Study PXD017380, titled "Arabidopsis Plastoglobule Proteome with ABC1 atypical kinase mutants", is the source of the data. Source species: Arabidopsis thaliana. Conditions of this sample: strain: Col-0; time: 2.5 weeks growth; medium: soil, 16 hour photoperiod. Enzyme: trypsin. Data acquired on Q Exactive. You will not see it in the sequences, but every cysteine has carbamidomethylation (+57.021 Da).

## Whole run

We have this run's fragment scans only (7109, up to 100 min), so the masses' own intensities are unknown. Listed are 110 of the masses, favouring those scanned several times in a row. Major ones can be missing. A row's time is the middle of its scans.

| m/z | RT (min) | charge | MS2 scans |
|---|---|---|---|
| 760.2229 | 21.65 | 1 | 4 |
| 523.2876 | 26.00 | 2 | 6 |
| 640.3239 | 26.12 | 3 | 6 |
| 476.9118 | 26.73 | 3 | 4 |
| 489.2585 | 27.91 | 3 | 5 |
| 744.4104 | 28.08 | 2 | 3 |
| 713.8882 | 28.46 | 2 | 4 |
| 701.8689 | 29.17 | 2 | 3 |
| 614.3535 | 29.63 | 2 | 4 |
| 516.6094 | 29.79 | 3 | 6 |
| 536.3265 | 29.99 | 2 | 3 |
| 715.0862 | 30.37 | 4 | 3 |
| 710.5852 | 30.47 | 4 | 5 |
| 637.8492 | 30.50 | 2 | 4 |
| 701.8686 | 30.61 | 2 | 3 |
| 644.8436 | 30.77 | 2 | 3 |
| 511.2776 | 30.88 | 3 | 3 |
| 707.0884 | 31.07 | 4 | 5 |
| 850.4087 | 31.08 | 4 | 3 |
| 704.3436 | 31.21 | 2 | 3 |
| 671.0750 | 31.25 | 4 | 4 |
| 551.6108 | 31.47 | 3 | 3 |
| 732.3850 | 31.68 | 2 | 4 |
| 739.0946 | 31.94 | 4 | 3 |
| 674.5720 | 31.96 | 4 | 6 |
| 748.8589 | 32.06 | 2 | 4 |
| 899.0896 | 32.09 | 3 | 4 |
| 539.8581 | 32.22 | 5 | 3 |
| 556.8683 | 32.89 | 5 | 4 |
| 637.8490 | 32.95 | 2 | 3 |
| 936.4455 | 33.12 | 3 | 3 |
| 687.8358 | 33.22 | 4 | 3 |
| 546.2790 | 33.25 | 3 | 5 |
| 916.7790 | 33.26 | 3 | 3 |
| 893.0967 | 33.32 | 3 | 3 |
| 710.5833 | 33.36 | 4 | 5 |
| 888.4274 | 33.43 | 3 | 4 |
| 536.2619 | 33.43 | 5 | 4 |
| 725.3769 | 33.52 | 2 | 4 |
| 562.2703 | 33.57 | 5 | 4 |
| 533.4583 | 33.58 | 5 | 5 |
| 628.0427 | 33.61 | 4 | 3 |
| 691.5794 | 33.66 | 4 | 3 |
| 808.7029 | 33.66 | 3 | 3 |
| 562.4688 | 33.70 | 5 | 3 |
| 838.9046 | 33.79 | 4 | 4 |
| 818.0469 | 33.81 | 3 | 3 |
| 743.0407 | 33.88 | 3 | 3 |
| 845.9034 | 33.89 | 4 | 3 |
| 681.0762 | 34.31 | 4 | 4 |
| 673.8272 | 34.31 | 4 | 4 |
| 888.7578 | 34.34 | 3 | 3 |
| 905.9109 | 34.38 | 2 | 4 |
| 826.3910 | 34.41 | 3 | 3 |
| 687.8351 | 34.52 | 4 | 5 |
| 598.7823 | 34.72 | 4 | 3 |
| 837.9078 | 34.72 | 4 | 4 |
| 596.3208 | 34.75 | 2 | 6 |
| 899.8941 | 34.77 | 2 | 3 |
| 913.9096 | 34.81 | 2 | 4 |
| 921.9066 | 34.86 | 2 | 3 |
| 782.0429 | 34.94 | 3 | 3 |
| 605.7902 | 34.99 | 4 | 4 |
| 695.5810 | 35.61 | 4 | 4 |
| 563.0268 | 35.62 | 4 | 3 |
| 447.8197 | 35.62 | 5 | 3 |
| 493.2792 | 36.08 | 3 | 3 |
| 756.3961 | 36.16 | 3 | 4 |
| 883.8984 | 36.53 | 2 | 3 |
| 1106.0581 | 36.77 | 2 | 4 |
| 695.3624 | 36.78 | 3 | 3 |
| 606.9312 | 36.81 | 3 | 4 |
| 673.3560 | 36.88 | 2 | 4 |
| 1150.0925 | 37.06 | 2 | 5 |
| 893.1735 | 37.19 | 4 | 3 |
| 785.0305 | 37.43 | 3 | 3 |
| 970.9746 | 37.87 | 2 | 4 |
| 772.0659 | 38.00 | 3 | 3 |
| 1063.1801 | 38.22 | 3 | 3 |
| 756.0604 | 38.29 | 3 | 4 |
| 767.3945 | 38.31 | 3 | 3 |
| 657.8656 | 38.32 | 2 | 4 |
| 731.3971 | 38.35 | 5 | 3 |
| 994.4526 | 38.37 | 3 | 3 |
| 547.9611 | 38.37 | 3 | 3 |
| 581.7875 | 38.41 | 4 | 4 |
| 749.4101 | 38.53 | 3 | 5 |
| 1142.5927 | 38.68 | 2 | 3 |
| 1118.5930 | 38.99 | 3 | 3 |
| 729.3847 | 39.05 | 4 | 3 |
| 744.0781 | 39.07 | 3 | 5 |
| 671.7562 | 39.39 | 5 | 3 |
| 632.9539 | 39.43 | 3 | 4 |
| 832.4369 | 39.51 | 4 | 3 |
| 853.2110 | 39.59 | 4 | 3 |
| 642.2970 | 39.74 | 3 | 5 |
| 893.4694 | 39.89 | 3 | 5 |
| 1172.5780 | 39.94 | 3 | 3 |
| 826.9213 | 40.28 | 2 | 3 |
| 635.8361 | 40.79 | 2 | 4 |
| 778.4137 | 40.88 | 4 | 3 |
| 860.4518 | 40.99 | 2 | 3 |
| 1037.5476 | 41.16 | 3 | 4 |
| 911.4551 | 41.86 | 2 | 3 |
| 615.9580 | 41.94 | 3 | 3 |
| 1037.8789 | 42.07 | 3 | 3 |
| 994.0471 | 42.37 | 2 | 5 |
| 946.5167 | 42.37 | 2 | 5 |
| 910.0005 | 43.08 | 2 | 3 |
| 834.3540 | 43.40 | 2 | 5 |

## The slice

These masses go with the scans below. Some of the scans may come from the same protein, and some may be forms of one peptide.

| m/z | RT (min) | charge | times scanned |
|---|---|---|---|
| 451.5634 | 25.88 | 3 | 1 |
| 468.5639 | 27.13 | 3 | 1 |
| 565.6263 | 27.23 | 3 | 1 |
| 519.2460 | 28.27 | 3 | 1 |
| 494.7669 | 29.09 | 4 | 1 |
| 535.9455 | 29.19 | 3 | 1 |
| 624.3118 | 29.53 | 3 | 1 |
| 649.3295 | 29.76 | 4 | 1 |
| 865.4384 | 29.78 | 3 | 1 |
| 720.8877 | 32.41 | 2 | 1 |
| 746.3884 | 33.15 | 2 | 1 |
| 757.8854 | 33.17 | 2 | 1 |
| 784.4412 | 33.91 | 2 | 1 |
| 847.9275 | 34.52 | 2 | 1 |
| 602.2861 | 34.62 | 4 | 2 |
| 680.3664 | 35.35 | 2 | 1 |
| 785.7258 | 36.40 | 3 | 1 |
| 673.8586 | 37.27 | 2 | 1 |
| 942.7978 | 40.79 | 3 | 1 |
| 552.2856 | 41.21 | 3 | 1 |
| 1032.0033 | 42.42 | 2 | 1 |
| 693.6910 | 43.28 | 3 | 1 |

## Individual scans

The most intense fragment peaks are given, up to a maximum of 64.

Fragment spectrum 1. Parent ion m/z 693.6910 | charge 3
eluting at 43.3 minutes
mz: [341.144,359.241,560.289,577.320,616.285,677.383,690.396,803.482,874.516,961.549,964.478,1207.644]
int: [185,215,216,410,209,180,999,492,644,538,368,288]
Sequences that fit:
- GSPNEFAGIGSTSALLW[Dioxidation]LAR: possible, 40%
Explained peaks: 359.241 -> y3+, 690.396 -> y5+, 803.482 -> y6+, 874.516 -> y7+, 961.549 -> y8+, 560.289 -> y4-NH3+, 341.144 -> internal-PNE

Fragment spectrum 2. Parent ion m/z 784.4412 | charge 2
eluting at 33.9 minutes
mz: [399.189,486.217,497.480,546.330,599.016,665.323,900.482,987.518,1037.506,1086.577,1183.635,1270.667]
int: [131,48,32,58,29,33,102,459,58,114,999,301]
Sequences that fit:
- AILSPVSDPAASIAQK: probable, 90%
Explained peaks: 546.330 -> y5+, 900.482 -> y9+, 987.518 -> y10+, 1086.577 -> y11+, 1183.635 -> y12+, 1270.667 -> y13+, 399.189 -> internal-PVSD

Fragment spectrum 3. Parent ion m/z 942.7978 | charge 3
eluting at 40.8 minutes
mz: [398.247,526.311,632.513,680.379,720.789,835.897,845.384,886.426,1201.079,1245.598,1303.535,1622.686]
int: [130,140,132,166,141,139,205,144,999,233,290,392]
Sequences that fit:
- GLPASPGAAVGQVVFTAEEAEAW[Dioxidation]HSQGK: unlikely, 35%
Explained peaks: 845.384 -> y7+, 1303.535 -> y11+, 1622.686 -> y14+, 1201.079 -> y23++

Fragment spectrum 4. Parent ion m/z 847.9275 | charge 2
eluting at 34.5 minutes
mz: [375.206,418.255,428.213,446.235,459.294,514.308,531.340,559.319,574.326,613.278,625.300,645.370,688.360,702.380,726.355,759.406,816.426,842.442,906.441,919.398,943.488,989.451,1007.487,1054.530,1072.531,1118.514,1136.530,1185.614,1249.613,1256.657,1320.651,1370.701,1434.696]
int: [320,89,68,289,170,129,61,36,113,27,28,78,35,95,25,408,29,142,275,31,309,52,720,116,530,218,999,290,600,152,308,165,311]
Sequences that fit:
- FLNALETM[Oxidation]GGADQLAK: confident, 99%
Explained peaks: 459.294 -> y4+, 574.326 -> y5+, 702.380 -> y7+, 759.406 -> y8+, 906.441 -> y9+, 1007.487 -> y10+, 1136.530 -> y11+, 1249.613 -> y12+, 625.300 -> y12++, 1320.651 -> y13+, 1434.696 -> y14+, 375.206 -> b3+, 446.235 -> b4+, 559.319 -> b5+, 688.360 -> b6+, 842.442 -> y9-CH4SO+, 943.488 -> y10-CH4SO+, 1072.531 -> y11-CH4SO+, 1118.514 -> y11-H2O+, 1185.614 -> y12-CH4SO+, 1256.657 -> y13-CH4SO+, 1370.701 -> y14-CH4SO+, 428.213 -> internal-NALE

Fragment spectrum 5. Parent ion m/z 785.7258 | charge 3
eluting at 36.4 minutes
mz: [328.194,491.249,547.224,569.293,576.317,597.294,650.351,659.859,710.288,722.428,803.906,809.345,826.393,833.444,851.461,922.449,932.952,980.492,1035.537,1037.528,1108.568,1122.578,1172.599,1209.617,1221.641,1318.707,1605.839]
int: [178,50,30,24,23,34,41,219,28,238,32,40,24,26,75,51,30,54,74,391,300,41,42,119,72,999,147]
Sequences that fit:
- DIVYMQSAEPLAGEEPEVLHK: probable, 90%
Explained peaks: 722.428 -> y6+, 851.461 -> y7+, 980.492 -> y8+, 1037.528 -> y9+, 1108.568 -> y10+, 1221.641 -> y11+, 1318.707 -> y12+, 659.859 -> y12++, 1605.839 -> y15+, 932.952 -> y17++, 491.249 -> b4+, 833.444 -> y7-H2O+, 576.317 -> internal-PEVLH

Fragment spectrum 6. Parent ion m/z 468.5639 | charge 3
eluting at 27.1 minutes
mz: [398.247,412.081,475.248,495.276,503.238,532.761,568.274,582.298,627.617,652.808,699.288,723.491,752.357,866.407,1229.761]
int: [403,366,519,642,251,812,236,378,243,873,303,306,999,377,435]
Sequences that fit:
- VGPFHNPSETYR: probable, 90%
Explained peaks: 568.274 -> y4+, 752.357 -> y6+, 866.407 -> y7+, 652.808 -> y11++

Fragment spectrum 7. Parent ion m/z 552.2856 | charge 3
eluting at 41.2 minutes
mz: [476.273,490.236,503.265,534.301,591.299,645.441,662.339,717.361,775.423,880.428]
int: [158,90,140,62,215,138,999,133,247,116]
Sequences that fit:
- VQQFVDYIADLESK: probable, 90%
Explained peaks: 476.273 -> y4+, 591.299 -> y5+, 662.339 -> y6+, 775.423 -> y7+, 503.265 -> b4+, 717.361 -> b6+, 880.428 -> b7+, 490.236 -> internal-QFVD

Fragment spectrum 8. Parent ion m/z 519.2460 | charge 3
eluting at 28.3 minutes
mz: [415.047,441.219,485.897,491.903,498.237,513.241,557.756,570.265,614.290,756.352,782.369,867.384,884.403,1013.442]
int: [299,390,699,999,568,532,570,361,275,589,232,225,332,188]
Sequences that fit:
- QAELTEQWEHER: confident, 99%
Explained peaks: 441.219 -> y3+, 570.265 -> y4+, 756.352 -> y5+, 884.403 -> y6+, 1013.442 -> y7+, 557.756 -> y8++, 614.290 -> y9++, 867.384 -> y6-NH3+, 782.369 -> b7-H2O+, 513.241 -> parent-H2O+++

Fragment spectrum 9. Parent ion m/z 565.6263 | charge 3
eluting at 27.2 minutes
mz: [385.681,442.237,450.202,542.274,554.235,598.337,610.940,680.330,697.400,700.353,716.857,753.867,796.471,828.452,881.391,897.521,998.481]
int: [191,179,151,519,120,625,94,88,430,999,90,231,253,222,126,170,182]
Sequences that fit:
- YKDM[Oxidation]PFTVVGVHSAK: probable, 90%
Explained peaks: 442.237 -> y4+, 598.337 -> y6+, 697.400 -> y7+, 796.471 -> y8+, 897.521 -> y9+, 554.235 -> b4+, 450.202 -> b7++, 998.481 -> b8+, 881.391 -> b7-H2O+

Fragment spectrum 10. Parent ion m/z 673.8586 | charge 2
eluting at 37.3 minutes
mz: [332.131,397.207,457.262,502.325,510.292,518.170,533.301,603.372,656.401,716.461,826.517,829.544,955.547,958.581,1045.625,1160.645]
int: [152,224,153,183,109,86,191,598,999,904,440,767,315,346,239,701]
Sequences that fit:
- GEDSEILTLELK: confident, 99%
Explained peaks: 502.325 -> y4+, 603.372 -> y5+, 716.461 -> y6+, 829.544 -> y7+, 958.581 -> y8+, 1045.625 -> y9+, 1160.645 -> y10+, 518.170 -> b5+

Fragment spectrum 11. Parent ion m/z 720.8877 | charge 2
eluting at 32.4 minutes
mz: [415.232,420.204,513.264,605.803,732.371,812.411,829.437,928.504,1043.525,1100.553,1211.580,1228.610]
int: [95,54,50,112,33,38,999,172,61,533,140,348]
Sequences that fit:
- IVQGDVPQALMNR: confident, 99%
Explained peaks: 420.204 -> y3+, 732.371 -> y6+, 829.437 -> y7+, 928.504 -> y8+, 1043.525 -> y9+, 1100.553 -> y10+, 1228.610 -> y11+, 513.264 -> b5+, 812.411 -> y7-NH3+, 1211.580 -> y11-NH3+, 605.803 -> y11-H2O++

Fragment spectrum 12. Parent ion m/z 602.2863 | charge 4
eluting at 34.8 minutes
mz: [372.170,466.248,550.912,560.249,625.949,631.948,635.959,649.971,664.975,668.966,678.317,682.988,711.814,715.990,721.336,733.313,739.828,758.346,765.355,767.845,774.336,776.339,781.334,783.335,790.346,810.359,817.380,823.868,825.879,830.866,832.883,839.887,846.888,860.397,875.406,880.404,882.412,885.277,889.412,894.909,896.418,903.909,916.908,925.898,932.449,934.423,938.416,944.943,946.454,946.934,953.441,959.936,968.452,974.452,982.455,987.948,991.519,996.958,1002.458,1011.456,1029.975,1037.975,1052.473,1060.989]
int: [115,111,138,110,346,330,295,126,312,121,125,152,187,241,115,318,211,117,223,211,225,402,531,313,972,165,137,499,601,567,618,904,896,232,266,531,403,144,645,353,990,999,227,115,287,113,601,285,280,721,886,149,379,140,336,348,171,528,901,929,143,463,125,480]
Sequences that fit: unassigned

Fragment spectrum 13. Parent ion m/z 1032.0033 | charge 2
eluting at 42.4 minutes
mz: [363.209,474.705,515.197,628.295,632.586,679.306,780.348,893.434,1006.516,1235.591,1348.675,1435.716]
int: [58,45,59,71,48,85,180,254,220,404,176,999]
Sequences that fit:
- DDIGNISINDILTGGSDSTR: probable, 90%
Explained peaks: 679.306 -> y7+, 780.348 -> y8+, 893.434 -> y9+, 1006.516 -> y10+, 1235.591 -> y12+, 1348.675 -> y13+, 1435.716 -> y14+, 628.295 -> b6+

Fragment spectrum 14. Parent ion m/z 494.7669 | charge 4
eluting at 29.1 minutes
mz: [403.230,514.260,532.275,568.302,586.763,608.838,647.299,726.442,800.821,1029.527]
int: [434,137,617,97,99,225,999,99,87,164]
Sequences that fit:
- LKM[Oxidation]EITSKPTALDELDR: probable, 90%
Explained peaks: 403.230 -> y3+, 532.275 -> y4+, 647.299 -> y5+, 1029.527 -> y9+, 608.838 -> b11++, 514.260 -> y4-H2O+

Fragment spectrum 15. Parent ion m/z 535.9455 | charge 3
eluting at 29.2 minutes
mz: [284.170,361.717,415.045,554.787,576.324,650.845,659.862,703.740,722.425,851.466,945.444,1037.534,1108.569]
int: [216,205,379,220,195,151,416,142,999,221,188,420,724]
Relative to scan 5, this peptide measures about 749.34 Da lighter. The peaks in common include scan 5's y6+, y7+, y9+, y10+ and y12++.
Sequences that fit:
- SAEPLAGEEPEVLHK: probable, 90%
Explained peaks: 284.170 -> y2+, 722.425 -> y6+, 361.717 -> y6++, 851.466 -> y7+, 1037.534 -> y9+, 1108.569 -> y10+, 554.787 -> y10++, 659.862 -> y12++, 650.845 -> y12-H2O++

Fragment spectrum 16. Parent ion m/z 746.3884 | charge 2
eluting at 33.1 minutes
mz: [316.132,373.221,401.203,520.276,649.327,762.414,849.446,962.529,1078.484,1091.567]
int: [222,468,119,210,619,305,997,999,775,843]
Sequences that fit:
- ASELELSLTQSSAR: probable, 90%
Explained peaks: 649.327 -> y6+, 762.414 -> y7+, 849.446 -> y8+, 962.529 -> y9+, 1091.567 -> y10+, 401.203 -> b4+

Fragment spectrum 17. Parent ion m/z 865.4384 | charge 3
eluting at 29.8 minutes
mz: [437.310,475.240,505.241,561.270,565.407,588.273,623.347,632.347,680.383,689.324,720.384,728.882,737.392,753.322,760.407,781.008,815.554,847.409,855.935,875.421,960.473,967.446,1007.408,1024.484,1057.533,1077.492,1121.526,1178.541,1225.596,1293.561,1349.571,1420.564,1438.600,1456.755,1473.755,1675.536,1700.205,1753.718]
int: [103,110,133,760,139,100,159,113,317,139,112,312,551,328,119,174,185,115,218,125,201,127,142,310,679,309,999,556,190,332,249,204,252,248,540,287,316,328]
Sequences that fit:
- KPILLIHGEEDNNPGTLTM[Oxidation]QSDR: probable, 90%
Explained peaks: 505.241 -> y4+, 753.322 -> y6+, 967.446 -> y8+, 1024.484 -> y9+, 1121.526 -> y10+, 561.270 -> y10++, 565.407 -> b5+, 815.554 -> b7+, 623.347 -> b11++, 1473.755 -> b13+, 737.392 -> b13++, 588.273 -> y5-CH4SO+, 689.324 -> y6-CH4SO+, 960.473 -> y9-CH4SO+, 1057.533 -> y10-CH4SO+, 1456.755 -> b13-NH3+, 728.882 -> b13-NH3++, 855.935 -> b16-H2O++

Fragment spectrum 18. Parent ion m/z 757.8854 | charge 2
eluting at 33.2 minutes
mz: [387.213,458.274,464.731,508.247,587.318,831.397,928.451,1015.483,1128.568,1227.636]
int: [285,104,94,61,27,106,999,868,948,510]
Sequences that fit:
- TWVISPGSNDVSPR: probable, 90%
Explained peaks: 458.274 -> y4+, 831.397 -> y8+, 928.451 -> y9+, 464.731 -> y9++, 1015.483 -> y10+, 508.247 -> y10++, 1128.568 -> y11+, 1227.636 -> y12+, 587.318 -> b5+

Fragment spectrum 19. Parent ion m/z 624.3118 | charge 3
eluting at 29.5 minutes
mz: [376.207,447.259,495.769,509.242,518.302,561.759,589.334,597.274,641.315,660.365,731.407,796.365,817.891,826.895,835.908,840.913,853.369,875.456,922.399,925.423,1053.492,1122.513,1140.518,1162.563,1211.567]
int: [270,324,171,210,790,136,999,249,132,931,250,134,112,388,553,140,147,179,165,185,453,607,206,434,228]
Sequences that fit:
- SLEELHSEAGSAAAAATQK: confident, 99%
Explained peaks: 447.259 -> y4+, 518.302 -> y5+, 589.334 -> y6+, 660.365 -> y7+, 731.407 -> y8+, 875.456 -> y10+, 1162.563 -> y13+, 835.908 -> y17++, 925.423 -> b8+, 1053.492 -> b10+, 1140.518 -> b11+, 1211.567 -> b12+, 641.315 -> y14-H2O++, 826.895 -> y17-H2O++, 1122.513 -> b11-H2O+, 561.759 -> b11-H2O++, 597.274 -> b12-H2O++

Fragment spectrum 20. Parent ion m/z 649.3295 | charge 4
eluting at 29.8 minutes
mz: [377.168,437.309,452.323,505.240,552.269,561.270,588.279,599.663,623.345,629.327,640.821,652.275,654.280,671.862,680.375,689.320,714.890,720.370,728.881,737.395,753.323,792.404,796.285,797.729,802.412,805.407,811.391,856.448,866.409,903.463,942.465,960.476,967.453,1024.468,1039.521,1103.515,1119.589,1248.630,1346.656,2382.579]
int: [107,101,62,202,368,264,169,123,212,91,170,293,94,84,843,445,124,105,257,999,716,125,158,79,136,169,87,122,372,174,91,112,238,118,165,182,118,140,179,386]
Same neutral mass as scan 17, at another charge and at about the same time. Shared peaks include that scan's b11++, b13++, y4+, y6+, y8+, y9+ and y10++.
Sequences that fit:
- KPILLIHGEEDNNPGTLTM[Oxidation]QSDR: probable, 90%
Explained peaks: 505.240 -> y4+, 652.275 -> y5+, 753.323 -> y6+, 377.168 -> y6++, 866.409 -> y7+, 967.453 -> y8+, 1024.468 -> y9+, 561.270 -> y10++, 452.323 -> b4+, 623.345 -> b11++, 680.375 -> b12++, 737.395 -> b13++, 588.279 -> y5-CH4SO+, 802.412 -> y7-CH4SO+, 903.463 -> y8-CH4SO+, 960.476 -> y9-CH4SO+, 1103.515 -> y10-H2O+, 552.269 -> y10-H2O++, 671.862 -> b12-NH3++, 728.881 -> b13-NH3++, 805.407 -> b15-H2O++, 856.448 -> b16-NH3++

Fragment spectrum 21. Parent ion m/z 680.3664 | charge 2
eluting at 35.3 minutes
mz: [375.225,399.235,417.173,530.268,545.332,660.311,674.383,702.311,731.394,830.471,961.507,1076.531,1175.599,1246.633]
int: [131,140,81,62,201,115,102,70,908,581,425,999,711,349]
Sequences that fit:
- IAVDMVGEGLVEK: confident, 99%
Explained peaks: 375.225 -> y3+, 545.332 -> y5+, 674.383 -> y6+, 731.394 -> y7+, 830.471 -> y8+, 961.507 -> y9+, 1076.531 -> y10+, 1175.599 -> y11+, 1246.633 -> y12+, 530.268 -> b5+

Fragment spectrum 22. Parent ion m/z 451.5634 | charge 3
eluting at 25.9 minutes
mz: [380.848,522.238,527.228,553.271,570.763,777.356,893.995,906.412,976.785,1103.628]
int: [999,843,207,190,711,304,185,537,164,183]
Sequences that fit:
- VLPHESHGYSAR: probable, 90%
Explained peaks: 553.271 -> y5+, 777.356 -> y7+, 906.412 -> y8+, 522.238 -> y9++, 570.763 -> y10++, 380.848 -> y10+++

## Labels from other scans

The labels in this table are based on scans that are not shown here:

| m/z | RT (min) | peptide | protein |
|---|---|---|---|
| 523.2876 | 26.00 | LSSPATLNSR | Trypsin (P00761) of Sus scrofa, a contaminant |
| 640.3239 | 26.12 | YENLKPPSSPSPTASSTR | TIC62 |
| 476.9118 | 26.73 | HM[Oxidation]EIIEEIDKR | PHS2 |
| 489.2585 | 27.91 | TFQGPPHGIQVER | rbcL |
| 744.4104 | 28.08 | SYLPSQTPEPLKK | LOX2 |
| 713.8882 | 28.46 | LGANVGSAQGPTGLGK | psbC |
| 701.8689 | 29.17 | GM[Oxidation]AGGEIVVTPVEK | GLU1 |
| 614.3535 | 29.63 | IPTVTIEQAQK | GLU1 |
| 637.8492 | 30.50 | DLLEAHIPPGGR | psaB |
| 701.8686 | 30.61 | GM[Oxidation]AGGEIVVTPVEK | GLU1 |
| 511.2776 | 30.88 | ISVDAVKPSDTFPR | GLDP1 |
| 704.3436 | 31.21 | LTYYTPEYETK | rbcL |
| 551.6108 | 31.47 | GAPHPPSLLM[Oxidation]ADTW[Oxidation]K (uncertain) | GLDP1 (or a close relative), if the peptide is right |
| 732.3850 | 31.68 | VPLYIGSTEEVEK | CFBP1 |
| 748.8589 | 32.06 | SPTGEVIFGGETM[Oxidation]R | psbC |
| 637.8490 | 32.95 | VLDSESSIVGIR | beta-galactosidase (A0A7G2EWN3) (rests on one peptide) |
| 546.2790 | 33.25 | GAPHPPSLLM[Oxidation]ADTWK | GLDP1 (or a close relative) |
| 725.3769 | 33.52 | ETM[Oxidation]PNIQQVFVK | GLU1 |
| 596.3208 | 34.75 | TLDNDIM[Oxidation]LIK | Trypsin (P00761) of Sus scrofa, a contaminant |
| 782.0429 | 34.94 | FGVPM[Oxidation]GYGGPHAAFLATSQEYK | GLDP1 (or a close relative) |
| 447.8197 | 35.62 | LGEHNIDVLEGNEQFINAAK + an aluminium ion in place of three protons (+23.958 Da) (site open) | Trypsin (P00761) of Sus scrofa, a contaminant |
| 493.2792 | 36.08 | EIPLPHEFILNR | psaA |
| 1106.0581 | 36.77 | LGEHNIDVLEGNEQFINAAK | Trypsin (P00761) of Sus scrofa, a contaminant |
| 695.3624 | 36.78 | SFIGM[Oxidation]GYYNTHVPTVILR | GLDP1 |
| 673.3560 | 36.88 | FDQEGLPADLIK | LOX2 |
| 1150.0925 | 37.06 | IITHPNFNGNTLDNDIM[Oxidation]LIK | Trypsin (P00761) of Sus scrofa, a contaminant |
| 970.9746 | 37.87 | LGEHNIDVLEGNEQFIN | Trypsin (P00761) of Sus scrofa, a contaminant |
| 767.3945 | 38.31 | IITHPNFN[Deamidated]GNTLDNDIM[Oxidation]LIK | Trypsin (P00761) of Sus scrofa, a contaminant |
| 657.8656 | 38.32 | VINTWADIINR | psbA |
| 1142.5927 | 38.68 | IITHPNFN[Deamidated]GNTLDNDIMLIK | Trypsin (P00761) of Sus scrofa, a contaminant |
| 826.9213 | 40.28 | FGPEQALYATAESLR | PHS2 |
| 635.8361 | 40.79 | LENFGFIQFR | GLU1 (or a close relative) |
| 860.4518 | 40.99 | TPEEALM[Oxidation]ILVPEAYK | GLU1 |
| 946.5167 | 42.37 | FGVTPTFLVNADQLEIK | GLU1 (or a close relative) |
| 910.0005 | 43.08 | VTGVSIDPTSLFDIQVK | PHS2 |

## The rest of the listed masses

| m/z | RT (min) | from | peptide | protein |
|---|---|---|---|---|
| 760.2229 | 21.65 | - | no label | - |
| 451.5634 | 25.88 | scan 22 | VLPHESHGYSAR | GEP |
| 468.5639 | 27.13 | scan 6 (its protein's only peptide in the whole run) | VGPFHNPSETYR | TMN2 (or a close relative) (rests on one peptide) |
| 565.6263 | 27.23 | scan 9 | YKDM[Oxidation]PFTVVGVHSAK | SOQ1 |
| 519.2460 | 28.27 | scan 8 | QAELTEQWEHER | CLPB3 |
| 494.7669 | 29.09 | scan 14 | LKM[Oxidation]EITSKPTALDELDR | CLPB3 |
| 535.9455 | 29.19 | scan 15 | SAEPLAGEEPEVLHK | GEP |
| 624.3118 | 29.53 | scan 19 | SLEELHSEAGSAAAAATQK | WIT1/2 N-terminal helical bundle domain-containing protein (A0A178VW20) |
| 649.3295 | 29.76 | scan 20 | KPILLIHGEEDNNPGTLTM[Oxidation]QSDR | GEP |
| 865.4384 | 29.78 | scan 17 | KPILLIHGEEDNNPGTLTM[Oxidation]QSDR | GEP |
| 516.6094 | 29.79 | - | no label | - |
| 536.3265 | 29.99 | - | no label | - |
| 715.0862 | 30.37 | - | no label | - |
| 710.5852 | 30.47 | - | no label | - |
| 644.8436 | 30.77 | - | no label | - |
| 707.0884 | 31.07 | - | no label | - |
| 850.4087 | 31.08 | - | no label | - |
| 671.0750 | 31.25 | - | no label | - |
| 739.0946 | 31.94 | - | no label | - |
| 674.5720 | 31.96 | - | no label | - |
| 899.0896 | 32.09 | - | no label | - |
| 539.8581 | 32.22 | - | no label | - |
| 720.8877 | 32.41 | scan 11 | IVQGDVPQALMNR | CLPB3 |
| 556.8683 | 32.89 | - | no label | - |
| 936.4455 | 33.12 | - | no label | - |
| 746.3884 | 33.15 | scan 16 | ASELELSLTQSSAR | WIT1/2 N-terminal helical bundle domain-containing protein (A0A178VW20) |
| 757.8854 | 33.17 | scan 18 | TWVISPGSNDVSPR | GEP |
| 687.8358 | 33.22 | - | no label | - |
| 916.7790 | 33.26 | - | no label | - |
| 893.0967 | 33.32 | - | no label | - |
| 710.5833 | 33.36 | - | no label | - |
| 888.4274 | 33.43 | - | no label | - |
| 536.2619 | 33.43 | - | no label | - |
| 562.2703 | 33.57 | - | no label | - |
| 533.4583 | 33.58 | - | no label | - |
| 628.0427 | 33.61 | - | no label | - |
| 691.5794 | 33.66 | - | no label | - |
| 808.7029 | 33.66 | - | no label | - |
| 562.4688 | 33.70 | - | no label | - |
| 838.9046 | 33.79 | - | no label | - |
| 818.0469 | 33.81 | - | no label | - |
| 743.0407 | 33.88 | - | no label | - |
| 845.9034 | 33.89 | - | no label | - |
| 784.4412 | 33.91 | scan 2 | AILSPVSDPAASIAQK | PPDK |
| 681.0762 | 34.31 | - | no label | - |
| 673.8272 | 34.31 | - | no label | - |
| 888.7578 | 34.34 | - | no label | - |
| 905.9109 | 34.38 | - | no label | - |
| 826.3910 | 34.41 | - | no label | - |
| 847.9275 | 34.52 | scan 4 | FLNALETM[Oxidation]GGADQLAK | GWD3 |
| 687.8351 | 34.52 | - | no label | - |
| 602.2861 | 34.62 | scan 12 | no label | - |
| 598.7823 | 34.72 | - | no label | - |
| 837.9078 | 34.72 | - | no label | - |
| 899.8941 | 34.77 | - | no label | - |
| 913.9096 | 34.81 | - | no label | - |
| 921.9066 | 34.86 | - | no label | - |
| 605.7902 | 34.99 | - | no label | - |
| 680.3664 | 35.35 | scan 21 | IAVDMVGEGLVEK | PPDK |
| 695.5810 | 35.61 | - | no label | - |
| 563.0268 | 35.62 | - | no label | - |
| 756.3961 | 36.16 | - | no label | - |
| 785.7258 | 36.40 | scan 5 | DIVYMQSAEPLAGEEPEVLHK | GEP |
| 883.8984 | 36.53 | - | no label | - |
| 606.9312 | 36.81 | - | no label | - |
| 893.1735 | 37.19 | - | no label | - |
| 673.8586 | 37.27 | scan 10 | GEDSEILTLELK | SOQ1 |
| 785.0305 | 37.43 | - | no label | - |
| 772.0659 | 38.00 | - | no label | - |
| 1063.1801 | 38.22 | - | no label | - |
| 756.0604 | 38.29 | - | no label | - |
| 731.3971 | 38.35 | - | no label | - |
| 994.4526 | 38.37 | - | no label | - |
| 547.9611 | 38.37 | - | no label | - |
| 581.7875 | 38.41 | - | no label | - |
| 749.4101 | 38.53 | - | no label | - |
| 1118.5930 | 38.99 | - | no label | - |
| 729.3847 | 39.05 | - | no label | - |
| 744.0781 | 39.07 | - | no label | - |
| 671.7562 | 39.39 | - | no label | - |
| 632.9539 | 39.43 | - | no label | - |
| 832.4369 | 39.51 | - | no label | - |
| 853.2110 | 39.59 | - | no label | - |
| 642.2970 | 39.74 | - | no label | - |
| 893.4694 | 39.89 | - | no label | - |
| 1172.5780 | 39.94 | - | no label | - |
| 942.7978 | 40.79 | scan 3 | GLPASPGAAVGQVVFTAEEAEAW[Dioxidation]HSQGK (only a guess) | PPDK, if the peptide is right |
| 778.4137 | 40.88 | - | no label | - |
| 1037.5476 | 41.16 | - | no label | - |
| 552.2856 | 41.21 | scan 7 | VQQFVDYIADLESK | SOQ1 |
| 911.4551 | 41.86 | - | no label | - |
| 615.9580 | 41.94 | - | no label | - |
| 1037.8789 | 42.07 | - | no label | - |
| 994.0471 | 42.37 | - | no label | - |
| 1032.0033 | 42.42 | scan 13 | DDIGNISINDILTGGSDSTR | SOQ1 |
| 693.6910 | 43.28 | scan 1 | GSPNEFAGIGSTSALLW[Dioxidation]LAR (only a guess) | GEP, if the peptide is right |
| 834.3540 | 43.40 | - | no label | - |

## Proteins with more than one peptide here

- Scans 2 and 21: 2 peptides of Pyruvate, phosphate dikinase 1, chloroplastic (PPDK, O23404). These scans cover residues 76-91 and 439-451 of its 963 residues. Scan 3 may belong here too.
- Scans 5, 15, 17, 18, 20 and 22: 5 peptides of Probable glutamyl endopeptidase, chloroplastic (GEP, Q8VZF3). These scans cover residues 446-466, 496-509, 844-866 and 882-893 of its 960 residues. Scan 1 may belong here too.
- Scans 7, 9, 10 and 13: 4 peptides of Protein SUPPRESSOR OF QUENCHING 1, chloroplastic (SOQ1, Q8VZ10). These scans cover residues 279-298, 377-390, 448-462 and 889-900 of its 1055 residues.
- Scans 8, 11 and 14: 3 peptides of Chaperone protein ClpB3, chloroplastic (CLPB3, Q9LF37). These scans cover residues 299-311, 477-493 and 531-542 of its 968 residues.
- Scans 16 and 19: 2 peptides of WIT1/2 N-terminal helical bundle domain-containing protein (AXX17_At2g28560, A0A178VW20). These scans cover residues 456-474 and 566-579 of its 1333 residues.